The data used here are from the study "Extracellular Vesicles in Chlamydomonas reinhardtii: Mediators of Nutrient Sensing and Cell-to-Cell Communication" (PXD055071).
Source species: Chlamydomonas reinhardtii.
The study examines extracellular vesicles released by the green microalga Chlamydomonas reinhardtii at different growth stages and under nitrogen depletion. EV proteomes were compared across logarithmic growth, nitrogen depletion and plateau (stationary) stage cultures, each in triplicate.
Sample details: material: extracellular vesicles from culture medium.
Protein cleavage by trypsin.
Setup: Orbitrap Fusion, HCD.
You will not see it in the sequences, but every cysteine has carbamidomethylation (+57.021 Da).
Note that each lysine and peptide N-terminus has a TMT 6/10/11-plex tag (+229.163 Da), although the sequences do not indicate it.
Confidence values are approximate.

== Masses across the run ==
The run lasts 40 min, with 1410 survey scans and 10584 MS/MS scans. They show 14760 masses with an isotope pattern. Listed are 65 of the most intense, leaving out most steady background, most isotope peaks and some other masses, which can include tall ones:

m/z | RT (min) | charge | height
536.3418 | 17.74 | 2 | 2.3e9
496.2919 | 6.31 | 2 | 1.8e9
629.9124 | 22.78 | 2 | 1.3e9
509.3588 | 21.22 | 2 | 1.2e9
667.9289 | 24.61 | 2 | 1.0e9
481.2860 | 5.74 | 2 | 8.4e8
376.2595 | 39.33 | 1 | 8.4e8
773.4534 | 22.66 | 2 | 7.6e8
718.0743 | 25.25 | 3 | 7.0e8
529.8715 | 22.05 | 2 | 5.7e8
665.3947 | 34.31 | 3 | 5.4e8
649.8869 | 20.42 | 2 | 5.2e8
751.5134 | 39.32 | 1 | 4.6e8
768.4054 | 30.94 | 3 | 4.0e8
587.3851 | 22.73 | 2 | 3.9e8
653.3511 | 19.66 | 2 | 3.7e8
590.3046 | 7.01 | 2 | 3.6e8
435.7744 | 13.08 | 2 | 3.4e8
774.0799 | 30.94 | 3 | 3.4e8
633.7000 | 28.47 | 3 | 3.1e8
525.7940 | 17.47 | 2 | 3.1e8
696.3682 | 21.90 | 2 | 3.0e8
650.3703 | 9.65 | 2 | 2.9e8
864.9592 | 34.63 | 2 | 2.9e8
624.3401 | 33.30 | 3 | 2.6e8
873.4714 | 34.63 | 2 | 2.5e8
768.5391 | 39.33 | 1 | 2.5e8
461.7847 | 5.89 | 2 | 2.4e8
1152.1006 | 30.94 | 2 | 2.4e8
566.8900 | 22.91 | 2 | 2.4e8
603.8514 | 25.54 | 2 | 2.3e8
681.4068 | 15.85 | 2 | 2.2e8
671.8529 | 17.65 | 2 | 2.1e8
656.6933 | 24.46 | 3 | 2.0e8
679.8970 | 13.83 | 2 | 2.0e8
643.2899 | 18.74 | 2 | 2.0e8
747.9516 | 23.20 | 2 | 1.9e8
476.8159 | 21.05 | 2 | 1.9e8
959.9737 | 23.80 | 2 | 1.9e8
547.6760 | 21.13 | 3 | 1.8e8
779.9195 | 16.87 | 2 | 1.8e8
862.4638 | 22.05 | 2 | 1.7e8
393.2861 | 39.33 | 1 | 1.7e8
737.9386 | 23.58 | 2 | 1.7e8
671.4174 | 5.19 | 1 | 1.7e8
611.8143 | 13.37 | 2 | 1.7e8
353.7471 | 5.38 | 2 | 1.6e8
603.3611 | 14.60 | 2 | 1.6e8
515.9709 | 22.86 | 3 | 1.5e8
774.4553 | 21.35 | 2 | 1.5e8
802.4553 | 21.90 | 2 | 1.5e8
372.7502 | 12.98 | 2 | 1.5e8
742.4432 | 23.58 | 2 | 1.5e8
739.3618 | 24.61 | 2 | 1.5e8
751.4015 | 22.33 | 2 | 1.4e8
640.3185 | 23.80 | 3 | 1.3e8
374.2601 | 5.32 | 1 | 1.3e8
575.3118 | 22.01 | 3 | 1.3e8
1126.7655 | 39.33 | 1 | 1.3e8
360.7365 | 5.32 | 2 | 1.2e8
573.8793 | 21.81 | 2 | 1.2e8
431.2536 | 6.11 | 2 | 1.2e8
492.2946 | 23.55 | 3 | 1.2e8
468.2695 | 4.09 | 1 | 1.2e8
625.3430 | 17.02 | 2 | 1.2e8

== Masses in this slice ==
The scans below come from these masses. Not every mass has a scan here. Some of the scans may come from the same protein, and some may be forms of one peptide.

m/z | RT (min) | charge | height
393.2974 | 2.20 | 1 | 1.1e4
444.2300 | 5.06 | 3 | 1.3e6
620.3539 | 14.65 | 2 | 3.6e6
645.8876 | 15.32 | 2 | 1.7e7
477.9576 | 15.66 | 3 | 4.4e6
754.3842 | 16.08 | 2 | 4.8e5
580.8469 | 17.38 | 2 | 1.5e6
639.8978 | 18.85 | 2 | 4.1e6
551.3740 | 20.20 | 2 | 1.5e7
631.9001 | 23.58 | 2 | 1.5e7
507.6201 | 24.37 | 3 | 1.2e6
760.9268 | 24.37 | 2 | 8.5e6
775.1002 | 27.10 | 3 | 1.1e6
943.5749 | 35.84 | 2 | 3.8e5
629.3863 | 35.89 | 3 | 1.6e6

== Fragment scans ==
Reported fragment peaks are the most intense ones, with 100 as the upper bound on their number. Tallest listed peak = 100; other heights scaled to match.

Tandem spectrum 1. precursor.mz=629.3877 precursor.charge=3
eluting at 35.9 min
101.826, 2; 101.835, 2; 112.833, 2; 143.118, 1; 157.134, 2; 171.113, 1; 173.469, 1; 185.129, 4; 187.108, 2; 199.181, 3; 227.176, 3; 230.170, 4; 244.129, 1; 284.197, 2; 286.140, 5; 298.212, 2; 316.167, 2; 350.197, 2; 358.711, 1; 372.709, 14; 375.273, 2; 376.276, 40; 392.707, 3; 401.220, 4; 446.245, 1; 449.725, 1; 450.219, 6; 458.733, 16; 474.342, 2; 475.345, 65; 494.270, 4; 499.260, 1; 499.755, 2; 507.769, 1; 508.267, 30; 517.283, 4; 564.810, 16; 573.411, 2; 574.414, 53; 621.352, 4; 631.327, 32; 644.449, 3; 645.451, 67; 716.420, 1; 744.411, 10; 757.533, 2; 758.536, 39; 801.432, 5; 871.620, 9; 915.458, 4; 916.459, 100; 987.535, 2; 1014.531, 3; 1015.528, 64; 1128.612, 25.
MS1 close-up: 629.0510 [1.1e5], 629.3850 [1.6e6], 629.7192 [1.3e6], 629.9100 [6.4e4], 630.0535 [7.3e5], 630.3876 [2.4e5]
Peak labels:
y_1 376.276
y_2 475.345
y_3 574.414
y_4 645.451
y_5 758.536
y_6 871.620
b_2 446.245
b_3 517.283
b_4 631.327
b_5 744.411
b_6 801.432
b_7 916.459
b_8 1015.528
b_9 1128.612
a_5 716.420
a_8 987.535
IG-CO internal 143.118
IA-CO internal 157.134
IG internal 171.113
IA internal 185.129
II-CO internal 199.181
II internal 227.176
IAV internal 284.197
IGD internal 286.140
IIA internal 298.212
cleaved tag 230.170
Candidate: ESANIGDVIIAVVK - strong, 90%

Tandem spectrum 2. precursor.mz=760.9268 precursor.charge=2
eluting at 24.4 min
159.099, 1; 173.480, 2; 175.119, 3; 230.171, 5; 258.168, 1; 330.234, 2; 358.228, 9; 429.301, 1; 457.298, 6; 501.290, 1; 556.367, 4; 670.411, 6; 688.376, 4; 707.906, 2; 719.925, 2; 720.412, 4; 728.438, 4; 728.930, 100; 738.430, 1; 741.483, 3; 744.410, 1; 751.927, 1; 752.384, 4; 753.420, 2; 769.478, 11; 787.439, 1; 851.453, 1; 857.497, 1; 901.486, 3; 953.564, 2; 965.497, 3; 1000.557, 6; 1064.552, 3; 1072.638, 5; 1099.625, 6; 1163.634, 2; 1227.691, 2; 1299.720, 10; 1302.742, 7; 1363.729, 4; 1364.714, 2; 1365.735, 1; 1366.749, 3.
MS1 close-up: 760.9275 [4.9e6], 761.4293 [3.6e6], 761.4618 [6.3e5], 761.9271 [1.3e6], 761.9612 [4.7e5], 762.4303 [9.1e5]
Peak labels:
y_1 175.119
y_6 752.384
y_7 851.453
y_8 965.497
y_9 1064.552
y_10 1163.634
b_1 358.228
b_2 457.298
b_3 556.367
b_4 670.411
b_5 769.478
b_7 953.564
y_6-CH4SO 688.376
y_8-CH4SO 901.486
y_9-CH4SO 1000.557
y_10-CH4SO 1099.625
a_1 330.234
a_2 429.301
a_5 741.483
p-CH4SO^2 728.930
p-H2O^2 751.927
cleaved tag 230.171
Candidate: QVVNVPSFM[+15.9949]VR - very strong, 99%

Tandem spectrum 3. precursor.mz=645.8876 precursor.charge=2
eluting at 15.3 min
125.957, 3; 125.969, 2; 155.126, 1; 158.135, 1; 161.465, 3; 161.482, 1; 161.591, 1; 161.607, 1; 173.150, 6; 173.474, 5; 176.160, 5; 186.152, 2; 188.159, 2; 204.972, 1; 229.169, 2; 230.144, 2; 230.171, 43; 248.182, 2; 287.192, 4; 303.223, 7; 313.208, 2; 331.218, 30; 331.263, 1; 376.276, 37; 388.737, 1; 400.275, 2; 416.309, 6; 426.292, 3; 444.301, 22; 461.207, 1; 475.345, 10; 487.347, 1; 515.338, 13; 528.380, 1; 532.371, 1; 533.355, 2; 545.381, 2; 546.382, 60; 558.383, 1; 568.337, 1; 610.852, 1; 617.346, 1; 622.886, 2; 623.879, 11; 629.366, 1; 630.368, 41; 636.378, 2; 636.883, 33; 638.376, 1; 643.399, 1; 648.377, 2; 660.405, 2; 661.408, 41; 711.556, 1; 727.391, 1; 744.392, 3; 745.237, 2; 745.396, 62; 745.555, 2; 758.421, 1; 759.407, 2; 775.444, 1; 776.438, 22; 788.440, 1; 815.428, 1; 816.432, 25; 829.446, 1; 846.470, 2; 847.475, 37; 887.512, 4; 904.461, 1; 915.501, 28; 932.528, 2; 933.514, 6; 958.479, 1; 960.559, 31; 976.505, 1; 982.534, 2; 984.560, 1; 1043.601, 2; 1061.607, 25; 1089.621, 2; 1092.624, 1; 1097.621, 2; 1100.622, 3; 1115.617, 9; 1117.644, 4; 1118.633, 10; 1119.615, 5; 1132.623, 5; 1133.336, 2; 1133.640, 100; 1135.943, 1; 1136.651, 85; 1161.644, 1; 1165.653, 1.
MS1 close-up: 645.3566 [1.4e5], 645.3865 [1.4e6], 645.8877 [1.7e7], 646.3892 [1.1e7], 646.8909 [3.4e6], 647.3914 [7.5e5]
Peak labels:
y_1 376.276
y_2 475.345
y_3 546.382
y_4 661.408
y_5 776.438
y_6 847.475
y_7 960.559
b_1 331.218
b_2 444.301
b_3 515.338
b_4 630.368
b_5 745.396
b_6 816.432
b_7 915.501
y_4-H2O 643.399
y_5-H2O 758.421
y_5-NH3 759.407
b_2-H2O 426.292
a_1 303.223
a_2 416.309
a_3 487.347
a_6 788.440
a_7 887.512
p-H2O^2 636.883
cleaved tag 230.171
Candidate: TIADDAVK - very strong, 99%

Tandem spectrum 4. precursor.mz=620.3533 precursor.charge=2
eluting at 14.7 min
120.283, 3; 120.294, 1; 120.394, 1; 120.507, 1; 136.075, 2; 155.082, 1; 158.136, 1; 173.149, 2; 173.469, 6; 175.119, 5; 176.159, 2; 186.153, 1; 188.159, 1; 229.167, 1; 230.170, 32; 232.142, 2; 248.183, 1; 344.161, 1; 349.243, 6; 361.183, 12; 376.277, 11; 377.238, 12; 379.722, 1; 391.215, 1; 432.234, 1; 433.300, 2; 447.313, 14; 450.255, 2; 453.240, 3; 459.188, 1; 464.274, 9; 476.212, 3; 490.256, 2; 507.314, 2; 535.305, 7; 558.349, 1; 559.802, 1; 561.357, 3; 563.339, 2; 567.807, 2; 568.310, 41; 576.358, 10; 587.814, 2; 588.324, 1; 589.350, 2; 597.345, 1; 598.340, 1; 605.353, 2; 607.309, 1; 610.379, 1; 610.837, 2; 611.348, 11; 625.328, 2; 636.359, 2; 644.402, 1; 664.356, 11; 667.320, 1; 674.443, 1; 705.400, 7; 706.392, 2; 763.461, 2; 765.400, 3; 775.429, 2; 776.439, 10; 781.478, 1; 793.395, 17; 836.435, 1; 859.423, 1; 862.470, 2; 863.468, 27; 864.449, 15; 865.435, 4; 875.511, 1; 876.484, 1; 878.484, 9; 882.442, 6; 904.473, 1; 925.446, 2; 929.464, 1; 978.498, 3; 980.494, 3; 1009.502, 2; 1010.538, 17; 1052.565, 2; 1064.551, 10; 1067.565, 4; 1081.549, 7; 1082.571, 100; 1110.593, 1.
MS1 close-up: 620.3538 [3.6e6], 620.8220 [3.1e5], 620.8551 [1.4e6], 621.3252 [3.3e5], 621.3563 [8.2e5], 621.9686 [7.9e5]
Peak labels:
y_1 376.277
y_2 447.313
y_3 576.358
y_4 705.400
y_5 776.439
y_6 863.468
y_6^2 432.234
b_1 377.238
b_2 464.274
b_3 535.305
b_4 664.356
b_5 793.395
y_3-H2O 558.349
y_5-H2O^2 379.722
a_1 349.243
a_3 507.314
a_4 636.359
a_5 765.400
p-H2O^2 611.348
cleaved tag 230.170
Candidate: FSAEEAK - very strong, 99%

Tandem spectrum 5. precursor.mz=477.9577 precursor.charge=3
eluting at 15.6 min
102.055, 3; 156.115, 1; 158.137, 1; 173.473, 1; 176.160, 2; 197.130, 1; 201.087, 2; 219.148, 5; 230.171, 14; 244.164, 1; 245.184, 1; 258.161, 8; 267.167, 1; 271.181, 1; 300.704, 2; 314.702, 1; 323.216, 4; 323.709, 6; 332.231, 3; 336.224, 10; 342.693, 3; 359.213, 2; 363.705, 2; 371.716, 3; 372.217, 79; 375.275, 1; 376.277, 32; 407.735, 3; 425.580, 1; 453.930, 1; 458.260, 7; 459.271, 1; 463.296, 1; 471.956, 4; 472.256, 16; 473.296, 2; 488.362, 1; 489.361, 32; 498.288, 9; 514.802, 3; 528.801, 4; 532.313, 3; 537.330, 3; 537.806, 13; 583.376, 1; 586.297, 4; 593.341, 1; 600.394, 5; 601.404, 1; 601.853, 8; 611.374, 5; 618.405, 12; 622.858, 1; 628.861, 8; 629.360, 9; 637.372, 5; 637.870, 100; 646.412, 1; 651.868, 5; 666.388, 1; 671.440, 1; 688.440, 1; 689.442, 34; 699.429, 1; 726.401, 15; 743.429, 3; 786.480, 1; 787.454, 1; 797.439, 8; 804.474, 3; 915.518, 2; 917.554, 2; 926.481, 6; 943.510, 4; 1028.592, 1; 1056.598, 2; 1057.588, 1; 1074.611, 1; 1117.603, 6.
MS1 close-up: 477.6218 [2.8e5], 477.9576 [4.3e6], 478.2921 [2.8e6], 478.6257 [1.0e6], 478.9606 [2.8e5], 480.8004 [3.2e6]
Peak labels:
y_1 376.277
y_2 489.361
y_2^2 245.184
y_3 618.405
y_4 689.442
y_5 804.474
y_6 917.554
y_7^2 537.330
b_1 359.213
b_2^2 258.161
b_3^2 314.702
b_4 743.429
b_4^2 372.217
b_5^2 407.735
b_6 943.510
b_6^2 472.256
b_7 1056.598
b_7^2 528.801
y_3-H2O 600.394
y_3-H2O^2 300.704
b_2-NH3 498.288
b_3-NH3 611.374
b_4-NH3 726.401
b_4-NH3^2 363.705
b_5-NH3 797.439
b_6-NH3 926.481
a_6 915.518
a_7 1028.592
p-H2O^3 471.956
AE internal 201.087
Imm-E 102.055
cleaved tag 230.171
Candidate: ERLDAELK - very strong, 99%

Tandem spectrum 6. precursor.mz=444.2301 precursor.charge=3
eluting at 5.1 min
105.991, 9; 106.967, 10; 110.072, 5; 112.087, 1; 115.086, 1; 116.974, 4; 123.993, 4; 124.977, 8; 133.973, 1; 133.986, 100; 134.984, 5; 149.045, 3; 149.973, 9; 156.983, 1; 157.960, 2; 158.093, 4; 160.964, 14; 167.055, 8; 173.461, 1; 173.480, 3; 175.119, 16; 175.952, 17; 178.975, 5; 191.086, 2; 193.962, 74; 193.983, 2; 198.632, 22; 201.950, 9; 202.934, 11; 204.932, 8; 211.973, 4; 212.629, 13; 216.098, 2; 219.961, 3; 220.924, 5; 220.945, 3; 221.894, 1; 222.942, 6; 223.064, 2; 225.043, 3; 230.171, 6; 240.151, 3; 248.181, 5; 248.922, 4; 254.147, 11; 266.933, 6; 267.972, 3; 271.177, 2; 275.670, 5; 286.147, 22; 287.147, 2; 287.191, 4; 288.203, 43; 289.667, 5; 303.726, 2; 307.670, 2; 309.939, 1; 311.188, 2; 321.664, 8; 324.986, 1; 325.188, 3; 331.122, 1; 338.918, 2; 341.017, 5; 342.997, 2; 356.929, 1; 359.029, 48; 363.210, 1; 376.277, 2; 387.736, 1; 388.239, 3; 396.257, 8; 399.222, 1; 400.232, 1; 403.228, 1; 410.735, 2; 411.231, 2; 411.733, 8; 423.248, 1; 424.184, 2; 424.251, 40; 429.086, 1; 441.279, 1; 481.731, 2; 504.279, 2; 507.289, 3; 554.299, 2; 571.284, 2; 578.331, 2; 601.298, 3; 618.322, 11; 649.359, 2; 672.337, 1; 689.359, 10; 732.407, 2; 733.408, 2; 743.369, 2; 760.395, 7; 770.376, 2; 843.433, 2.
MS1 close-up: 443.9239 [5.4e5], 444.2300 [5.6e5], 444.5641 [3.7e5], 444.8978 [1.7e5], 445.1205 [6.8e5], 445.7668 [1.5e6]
Peak labels:
y_1 175.119
y_2 288.203
y_3 403.228
y_4 504.279
y_5 618.322
y_6 689.359
y_7 760.395
b_1 287.191
b_2 424.251
b_2^2 212.629
b_3 571.284
b_3^2 286.147
b_4^2 321.664
y_1-NH3 158.093
y_2-NH3 271.177
y_5-NH3 601.298
y_6-NH3 672.337
y_7-NH3 743.369
y_8-CH4SO 843.433
b_3-CH4SO 507.289
b_5-CH4SO 649.359
a_2 396.257
Imm-H 110.072
Imm-R-NH3 112.087
cleaved tag 230.171
Candidate: GHM[+15.9949]AANTDIR - very strong, 99%

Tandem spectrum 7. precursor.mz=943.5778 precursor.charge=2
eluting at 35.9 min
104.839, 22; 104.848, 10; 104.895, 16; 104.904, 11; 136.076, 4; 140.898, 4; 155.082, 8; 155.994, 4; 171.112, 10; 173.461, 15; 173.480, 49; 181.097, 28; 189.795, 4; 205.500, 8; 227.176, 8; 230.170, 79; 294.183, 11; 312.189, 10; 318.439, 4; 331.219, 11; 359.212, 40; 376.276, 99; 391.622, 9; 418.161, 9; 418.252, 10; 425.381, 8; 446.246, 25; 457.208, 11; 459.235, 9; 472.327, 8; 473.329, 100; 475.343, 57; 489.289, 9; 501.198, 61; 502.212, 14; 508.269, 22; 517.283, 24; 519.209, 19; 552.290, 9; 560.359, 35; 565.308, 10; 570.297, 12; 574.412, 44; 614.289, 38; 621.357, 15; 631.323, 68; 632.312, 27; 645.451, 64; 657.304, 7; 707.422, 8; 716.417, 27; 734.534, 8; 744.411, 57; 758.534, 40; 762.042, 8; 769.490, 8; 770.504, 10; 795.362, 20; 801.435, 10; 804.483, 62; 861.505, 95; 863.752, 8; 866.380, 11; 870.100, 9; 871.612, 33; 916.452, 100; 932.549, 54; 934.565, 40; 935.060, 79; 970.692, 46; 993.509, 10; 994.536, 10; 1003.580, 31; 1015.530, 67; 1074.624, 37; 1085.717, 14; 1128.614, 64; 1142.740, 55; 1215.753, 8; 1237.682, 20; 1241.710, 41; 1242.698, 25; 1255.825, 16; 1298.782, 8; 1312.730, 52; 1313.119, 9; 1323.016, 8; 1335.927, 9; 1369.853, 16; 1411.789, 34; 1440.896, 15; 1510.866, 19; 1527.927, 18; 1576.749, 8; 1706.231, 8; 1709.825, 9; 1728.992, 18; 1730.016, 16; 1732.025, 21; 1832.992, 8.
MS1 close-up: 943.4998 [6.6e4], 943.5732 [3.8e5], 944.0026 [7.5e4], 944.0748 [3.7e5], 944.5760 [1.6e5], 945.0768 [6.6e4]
Same neutral mass as scan 1, in a different charge state and at about the same time. Shared peaks include that scan's b_8, b_9, y_1, y_2, y_3, y_4, y_5 and y_6.
Peak labels:
y_1 376.276
y_2 475.343
y_3 574.412
y_4 645.451
y_5 758.534
y_6 871.612
y_7 970.692
y_8 1085.717
y_9 1142.740
y_10 1255.825
y_11 1369.853
y_12 1440.896
y_13 1527.927
b_1 359.212
b_2 446.246
b_3 517.283
b_4 631.323
b_5 744.411
b_6 801.435
b_7 916.452
b_8 1015.530
b_9 1128.614
b_10 1241.710
b_11 1312.730
b_12 1411.789
b_13 1510.866
b_4-NH3 614.289
a_1 331.219
a_2 418.252
a_3 489.289
a_5 716.417
p-H2O^2 934.565
p-NH3^2 935.060
IG internal 171.112
II internal 227.176
cleaved tag 230.170
Candidate: ESANIGDVIIAVVK - very strong, 99%

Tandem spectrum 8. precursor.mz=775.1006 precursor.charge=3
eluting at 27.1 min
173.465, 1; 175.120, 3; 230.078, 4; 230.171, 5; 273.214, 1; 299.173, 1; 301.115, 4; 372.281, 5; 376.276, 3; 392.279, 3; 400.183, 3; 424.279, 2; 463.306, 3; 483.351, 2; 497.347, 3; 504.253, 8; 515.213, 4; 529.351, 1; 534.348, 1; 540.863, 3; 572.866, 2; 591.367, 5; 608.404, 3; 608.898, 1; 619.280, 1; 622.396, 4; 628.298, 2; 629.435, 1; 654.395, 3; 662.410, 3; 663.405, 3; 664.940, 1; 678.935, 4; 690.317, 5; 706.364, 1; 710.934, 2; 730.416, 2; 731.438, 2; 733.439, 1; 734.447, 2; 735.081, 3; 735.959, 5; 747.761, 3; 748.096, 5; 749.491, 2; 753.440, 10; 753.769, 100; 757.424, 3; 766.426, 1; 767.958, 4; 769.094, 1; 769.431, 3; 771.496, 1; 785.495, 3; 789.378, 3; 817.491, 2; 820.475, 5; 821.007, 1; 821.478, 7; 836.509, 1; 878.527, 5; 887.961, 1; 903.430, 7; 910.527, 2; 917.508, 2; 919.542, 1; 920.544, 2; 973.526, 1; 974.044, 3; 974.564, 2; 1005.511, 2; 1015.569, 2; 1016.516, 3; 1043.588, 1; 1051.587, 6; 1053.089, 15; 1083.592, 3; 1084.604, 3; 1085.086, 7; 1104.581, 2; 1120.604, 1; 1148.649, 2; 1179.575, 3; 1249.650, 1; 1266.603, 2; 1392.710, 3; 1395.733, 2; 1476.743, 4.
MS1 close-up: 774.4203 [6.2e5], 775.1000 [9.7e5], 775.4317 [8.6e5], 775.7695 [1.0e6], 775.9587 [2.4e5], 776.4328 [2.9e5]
Peak labels:
y_1 175.120
y_5 504.253
y_6 619.280
y_7 690.317
y_8 789.378
y_9 903.430
y_10 1016.516
y_11 1179.575
y_12 1266.603
y_14 1476.743
y_15^2 917.508
y_16^2 974.044
b_3^2 424.279
b_5^2 529.351
b_6^2 572.866
b_7^2 654.395
b_8^2 710.934
b_9^2 767.958
b_10^2 817.491
b_12^2 910.527
p-CH4SO^3 753.769
p-H2O^3 769.094
p-NH3^3 769.431
cleaved tag 230.171
Candidate: M[+15.9949]IKPLSYLNVADNSGAR - very strong, 99%

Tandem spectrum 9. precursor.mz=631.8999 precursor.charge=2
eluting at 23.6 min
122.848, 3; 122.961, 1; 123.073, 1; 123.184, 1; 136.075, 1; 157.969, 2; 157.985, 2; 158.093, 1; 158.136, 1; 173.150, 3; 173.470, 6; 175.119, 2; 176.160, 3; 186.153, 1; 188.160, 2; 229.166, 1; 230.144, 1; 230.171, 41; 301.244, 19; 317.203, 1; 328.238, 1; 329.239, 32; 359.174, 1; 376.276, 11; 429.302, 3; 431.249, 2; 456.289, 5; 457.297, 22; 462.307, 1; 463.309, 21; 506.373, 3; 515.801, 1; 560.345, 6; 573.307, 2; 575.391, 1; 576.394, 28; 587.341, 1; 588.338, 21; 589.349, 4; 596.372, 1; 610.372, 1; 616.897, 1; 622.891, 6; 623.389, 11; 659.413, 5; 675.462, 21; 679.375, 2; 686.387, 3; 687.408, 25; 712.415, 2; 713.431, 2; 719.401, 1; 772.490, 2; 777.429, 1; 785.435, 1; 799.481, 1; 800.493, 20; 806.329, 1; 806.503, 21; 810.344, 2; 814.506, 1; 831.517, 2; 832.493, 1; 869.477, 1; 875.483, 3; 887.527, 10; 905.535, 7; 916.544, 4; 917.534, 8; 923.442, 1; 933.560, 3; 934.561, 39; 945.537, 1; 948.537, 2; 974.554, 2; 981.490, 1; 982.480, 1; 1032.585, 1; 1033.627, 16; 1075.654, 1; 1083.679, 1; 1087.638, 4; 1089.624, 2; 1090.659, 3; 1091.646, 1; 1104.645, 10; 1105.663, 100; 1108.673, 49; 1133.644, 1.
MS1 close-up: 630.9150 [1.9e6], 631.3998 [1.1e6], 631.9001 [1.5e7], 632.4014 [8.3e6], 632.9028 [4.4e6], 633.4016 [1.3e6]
Peak labels:
y_1 376.276
y_2 463.309
y_3 576.394
y_4 675.462
y_5 806.503
y_6 934.561
b_1 329.239
b_2 457.297
b_3 588.338
b_4 687.408
b_5 800.493
b_6 887.527
y_6-H2O 916.544
y_6-NH3 917.534
a_1 301.244
a_2 429.302
a_3 560.345
a_4 659.413
p-H2O^2 622.891
p-NH3^2 623.389
QMV internal 359.174
cleaved tag 230.171
Candidate: VQMVLSK - very strong, 99%

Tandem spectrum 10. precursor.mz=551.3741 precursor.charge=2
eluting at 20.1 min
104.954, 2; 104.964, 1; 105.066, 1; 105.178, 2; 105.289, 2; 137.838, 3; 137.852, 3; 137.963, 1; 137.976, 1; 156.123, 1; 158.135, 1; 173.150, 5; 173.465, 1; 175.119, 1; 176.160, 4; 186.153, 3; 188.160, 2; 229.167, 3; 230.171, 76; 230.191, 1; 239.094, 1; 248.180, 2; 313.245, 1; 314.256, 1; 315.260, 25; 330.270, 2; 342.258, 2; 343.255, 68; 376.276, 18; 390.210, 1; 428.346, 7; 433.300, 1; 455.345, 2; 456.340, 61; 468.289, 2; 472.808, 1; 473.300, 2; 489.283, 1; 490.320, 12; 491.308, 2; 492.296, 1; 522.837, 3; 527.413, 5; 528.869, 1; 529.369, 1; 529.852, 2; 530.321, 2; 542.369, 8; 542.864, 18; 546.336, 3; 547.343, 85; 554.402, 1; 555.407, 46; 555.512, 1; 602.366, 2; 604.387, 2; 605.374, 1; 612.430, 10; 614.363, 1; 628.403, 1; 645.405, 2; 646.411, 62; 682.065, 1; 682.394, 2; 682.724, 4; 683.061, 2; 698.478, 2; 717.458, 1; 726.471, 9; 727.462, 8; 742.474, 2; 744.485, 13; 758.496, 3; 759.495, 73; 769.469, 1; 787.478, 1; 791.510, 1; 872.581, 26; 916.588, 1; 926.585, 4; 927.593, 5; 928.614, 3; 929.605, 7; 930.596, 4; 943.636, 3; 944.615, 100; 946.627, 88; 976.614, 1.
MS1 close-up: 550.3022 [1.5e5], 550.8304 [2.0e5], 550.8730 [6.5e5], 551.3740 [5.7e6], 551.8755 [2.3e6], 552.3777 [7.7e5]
Peak labels: nothing assigned
Candidate: no peptide assigned

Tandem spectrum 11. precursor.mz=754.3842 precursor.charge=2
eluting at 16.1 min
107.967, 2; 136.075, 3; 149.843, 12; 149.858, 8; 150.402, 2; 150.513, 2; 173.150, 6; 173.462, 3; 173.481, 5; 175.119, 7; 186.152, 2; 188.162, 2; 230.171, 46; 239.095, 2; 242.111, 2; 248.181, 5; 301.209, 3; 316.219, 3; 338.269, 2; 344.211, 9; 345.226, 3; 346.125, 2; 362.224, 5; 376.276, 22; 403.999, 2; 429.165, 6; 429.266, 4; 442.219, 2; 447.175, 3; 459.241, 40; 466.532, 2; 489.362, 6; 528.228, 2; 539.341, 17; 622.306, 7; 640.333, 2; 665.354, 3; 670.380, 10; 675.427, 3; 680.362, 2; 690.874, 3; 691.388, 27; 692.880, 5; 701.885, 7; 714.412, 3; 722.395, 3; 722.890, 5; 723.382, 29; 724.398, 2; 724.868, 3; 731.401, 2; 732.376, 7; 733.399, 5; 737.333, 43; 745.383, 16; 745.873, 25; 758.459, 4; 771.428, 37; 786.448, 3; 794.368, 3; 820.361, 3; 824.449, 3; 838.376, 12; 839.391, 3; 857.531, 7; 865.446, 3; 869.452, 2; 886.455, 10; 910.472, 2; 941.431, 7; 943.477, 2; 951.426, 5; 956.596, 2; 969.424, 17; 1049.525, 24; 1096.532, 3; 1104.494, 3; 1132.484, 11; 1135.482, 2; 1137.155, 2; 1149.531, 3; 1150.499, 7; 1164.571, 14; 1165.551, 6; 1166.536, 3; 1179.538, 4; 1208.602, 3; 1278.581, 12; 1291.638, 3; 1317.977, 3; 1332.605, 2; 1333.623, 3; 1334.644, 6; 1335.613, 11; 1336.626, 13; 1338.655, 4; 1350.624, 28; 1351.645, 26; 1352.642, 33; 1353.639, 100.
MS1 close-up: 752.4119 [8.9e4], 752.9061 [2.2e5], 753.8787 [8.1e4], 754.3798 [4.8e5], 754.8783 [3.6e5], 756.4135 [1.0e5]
Peak labels:
y_1 376.276
y_2 539.341
y_3 670.380
y_4 771.428
y_5 886.455
y_6 1049.525
b_1 344.211
b_2 459.241
b_3 622.306
b_4 737.333
b_5 838.376
b_6 969.424
b_7 1132.484
b_2-NH3 442.219
b_5-H2O 820.361
a_1 316.219
a_6 941.431
a_7 1104.494
p-H2O^2 745.383
p-NH3^2 745.873
Imm-Y 136.075
cleaved tag 230.171
Candidate: NDYDTMYK - strong, 90%

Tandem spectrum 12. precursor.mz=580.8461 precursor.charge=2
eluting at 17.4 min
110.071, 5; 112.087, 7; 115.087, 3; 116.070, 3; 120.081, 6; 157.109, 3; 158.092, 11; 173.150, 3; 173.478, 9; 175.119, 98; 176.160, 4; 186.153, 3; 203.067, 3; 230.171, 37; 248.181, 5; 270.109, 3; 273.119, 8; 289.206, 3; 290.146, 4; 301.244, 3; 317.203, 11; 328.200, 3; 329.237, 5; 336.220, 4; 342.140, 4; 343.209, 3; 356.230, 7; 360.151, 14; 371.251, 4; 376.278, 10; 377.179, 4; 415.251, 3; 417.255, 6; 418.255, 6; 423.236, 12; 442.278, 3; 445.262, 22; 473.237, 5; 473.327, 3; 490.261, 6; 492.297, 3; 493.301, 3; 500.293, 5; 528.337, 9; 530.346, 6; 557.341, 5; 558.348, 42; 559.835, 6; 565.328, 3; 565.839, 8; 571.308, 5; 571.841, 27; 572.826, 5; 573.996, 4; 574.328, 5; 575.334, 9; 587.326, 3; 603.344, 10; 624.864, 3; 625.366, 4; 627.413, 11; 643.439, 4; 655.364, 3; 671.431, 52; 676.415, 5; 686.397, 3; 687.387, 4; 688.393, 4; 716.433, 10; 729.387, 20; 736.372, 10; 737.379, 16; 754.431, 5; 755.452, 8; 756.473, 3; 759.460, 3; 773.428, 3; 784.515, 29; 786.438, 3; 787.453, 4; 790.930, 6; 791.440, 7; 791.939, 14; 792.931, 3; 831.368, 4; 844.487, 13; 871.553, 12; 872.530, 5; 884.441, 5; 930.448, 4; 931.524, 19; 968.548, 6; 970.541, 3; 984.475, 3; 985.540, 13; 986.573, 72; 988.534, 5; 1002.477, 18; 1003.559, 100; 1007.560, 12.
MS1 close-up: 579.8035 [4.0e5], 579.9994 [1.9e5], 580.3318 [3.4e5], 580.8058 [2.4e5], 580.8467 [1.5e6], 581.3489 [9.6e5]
Peak labels:
y_1 175.119
y_2 290.146
y_3 377.179
y_4 490.261
y_5 603.344
y_6 716.433
y_7 844.487
b_1 317.203
b_2 445.262
b_3 558.348
b_4 671.431
b_5 784.515
b_6 871.553
b_7 986.573
y_1-H2O 157.109
y_1-NH3 158.092
y_2-NH3 273.119
y_3-NH3 360.151
y_4-NH3 473.237
a_1 289.206
a_3 530.346
a_4 643.439
p-H2O^2 571.841
SD internal 203.067
Imm-R-NH3 112.087
cleaved tag 230.171
Candidate: SQLLLSDR - very strong, 99%

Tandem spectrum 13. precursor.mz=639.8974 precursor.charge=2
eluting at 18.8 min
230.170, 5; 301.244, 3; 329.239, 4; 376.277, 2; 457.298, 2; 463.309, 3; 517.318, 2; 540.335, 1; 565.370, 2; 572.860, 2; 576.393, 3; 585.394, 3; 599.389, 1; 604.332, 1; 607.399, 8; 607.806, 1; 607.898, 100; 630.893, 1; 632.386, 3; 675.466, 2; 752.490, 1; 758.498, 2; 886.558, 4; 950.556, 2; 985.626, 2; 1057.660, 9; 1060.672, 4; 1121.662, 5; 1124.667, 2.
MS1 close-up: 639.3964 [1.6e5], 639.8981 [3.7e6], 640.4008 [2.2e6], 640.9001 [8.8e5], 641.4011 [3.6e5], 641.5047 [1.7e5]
Compared with scan 9, the neutral mass is about 15.99 Da heavier. Shared peaks include scan 9's b_1, b_2, y_1, y_2, y_3 and y_4. Shifted by that mass: scan 9's b_3 to 604.332, y_6 to 950.556.
Peak labels:
y_1 376.277
y_2 463.309
y_3 576.393
y_4 675.466
y_6 950.556
b_1 329.239
b_2 457.298
b_3 604.332
y_5-CH4SO 758.498
y_6-CH4SO 886.558
b_3-CH4SO 540.335
b_5-CH4SO 752.490
a_1 301.244
p-CH4SO^2 607.898
p-H2O^2 630.893
cleaved tag 230.170
Candidate: VQM[+15.9949]VLSK - strong, 90%

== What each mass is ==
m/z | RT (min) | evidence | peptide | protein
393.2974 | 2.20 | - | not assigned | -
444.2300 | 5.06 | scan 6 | GHM[+15.9949]AANTDIR | Acetyl-coenzyme A synthetase (A8JFR9)
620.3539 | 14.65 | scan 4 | FSAEEAK | MPN domain-containing protein (A0A2K3E5Q8)
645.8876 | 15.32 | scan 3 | TIADDAVK | Acetyl-coenzyme A synthetase (A8JFR9)
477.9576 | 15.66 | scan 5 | ERLDAELK | Uncharacterized protein (A8JGF8)
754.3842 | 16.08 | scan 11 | NDYDTMYK | Acetyl-coenzyme A synthetase (A8JFR9)
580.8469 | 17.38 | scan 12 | SQLLLSDR | MPN domain-containing protein (A0A2K3E5Q8)
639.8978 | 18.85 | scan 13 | VQM[+15.9949]VLSK | Uncharacterized protein (A8JGF8)
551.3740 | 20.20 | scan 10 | not assigned | -
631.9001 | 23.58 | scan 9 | VQMVLSK | Uncharacterized protein (A8JGF8)
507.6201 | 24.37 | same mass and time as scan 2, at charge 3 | QVVNVPSFM[+15.9949]VR | Uncharacterized protein (A8JGF8)
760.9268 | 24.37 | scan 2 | QVVNVPSFM[+15.9949]VR | Uncharacterized protein (A8JGF8)
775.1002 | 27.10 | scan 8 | M[+15.9949]IKPLSYLNVADNSGAR | rpl14
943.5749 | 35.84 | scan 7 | ESANIGDVIIAVVK | rpl14
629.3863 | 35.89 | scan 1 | ESANIGDVIIAVVK | rpl14

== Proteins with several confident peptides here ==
- Scans 1, 7 and 8: 2 peptides of Large ribosomal subunit protein uL14c (rpl14, P11094). These scans cover residues 1-17 and 31-44 of its 122 residues.
- Scans 2, 5, 9 and 13: 3 peptides of Uncharacterized protein (CHLRE_08g359750v5, A8JGF8). These scans cover residues 24-31, 47-53 and 141-151 of its 190 residues.
- Scans 3, 6 and 11: 3 peptides of Acetyl-coenzyme A synthetase (CHLRE_07g353450v5, A8JFR9). These scans cover residues 28-35, 62-71 and 211-218 of its 667 residues.
- Scans 4 and 12: 2 peptides of MPN domain-containing protein (CHLRE_01g016050v5, A0A2K3E5Q8). These scans cover residues 1165-1171 and 2323-2330 of its 2398 residues.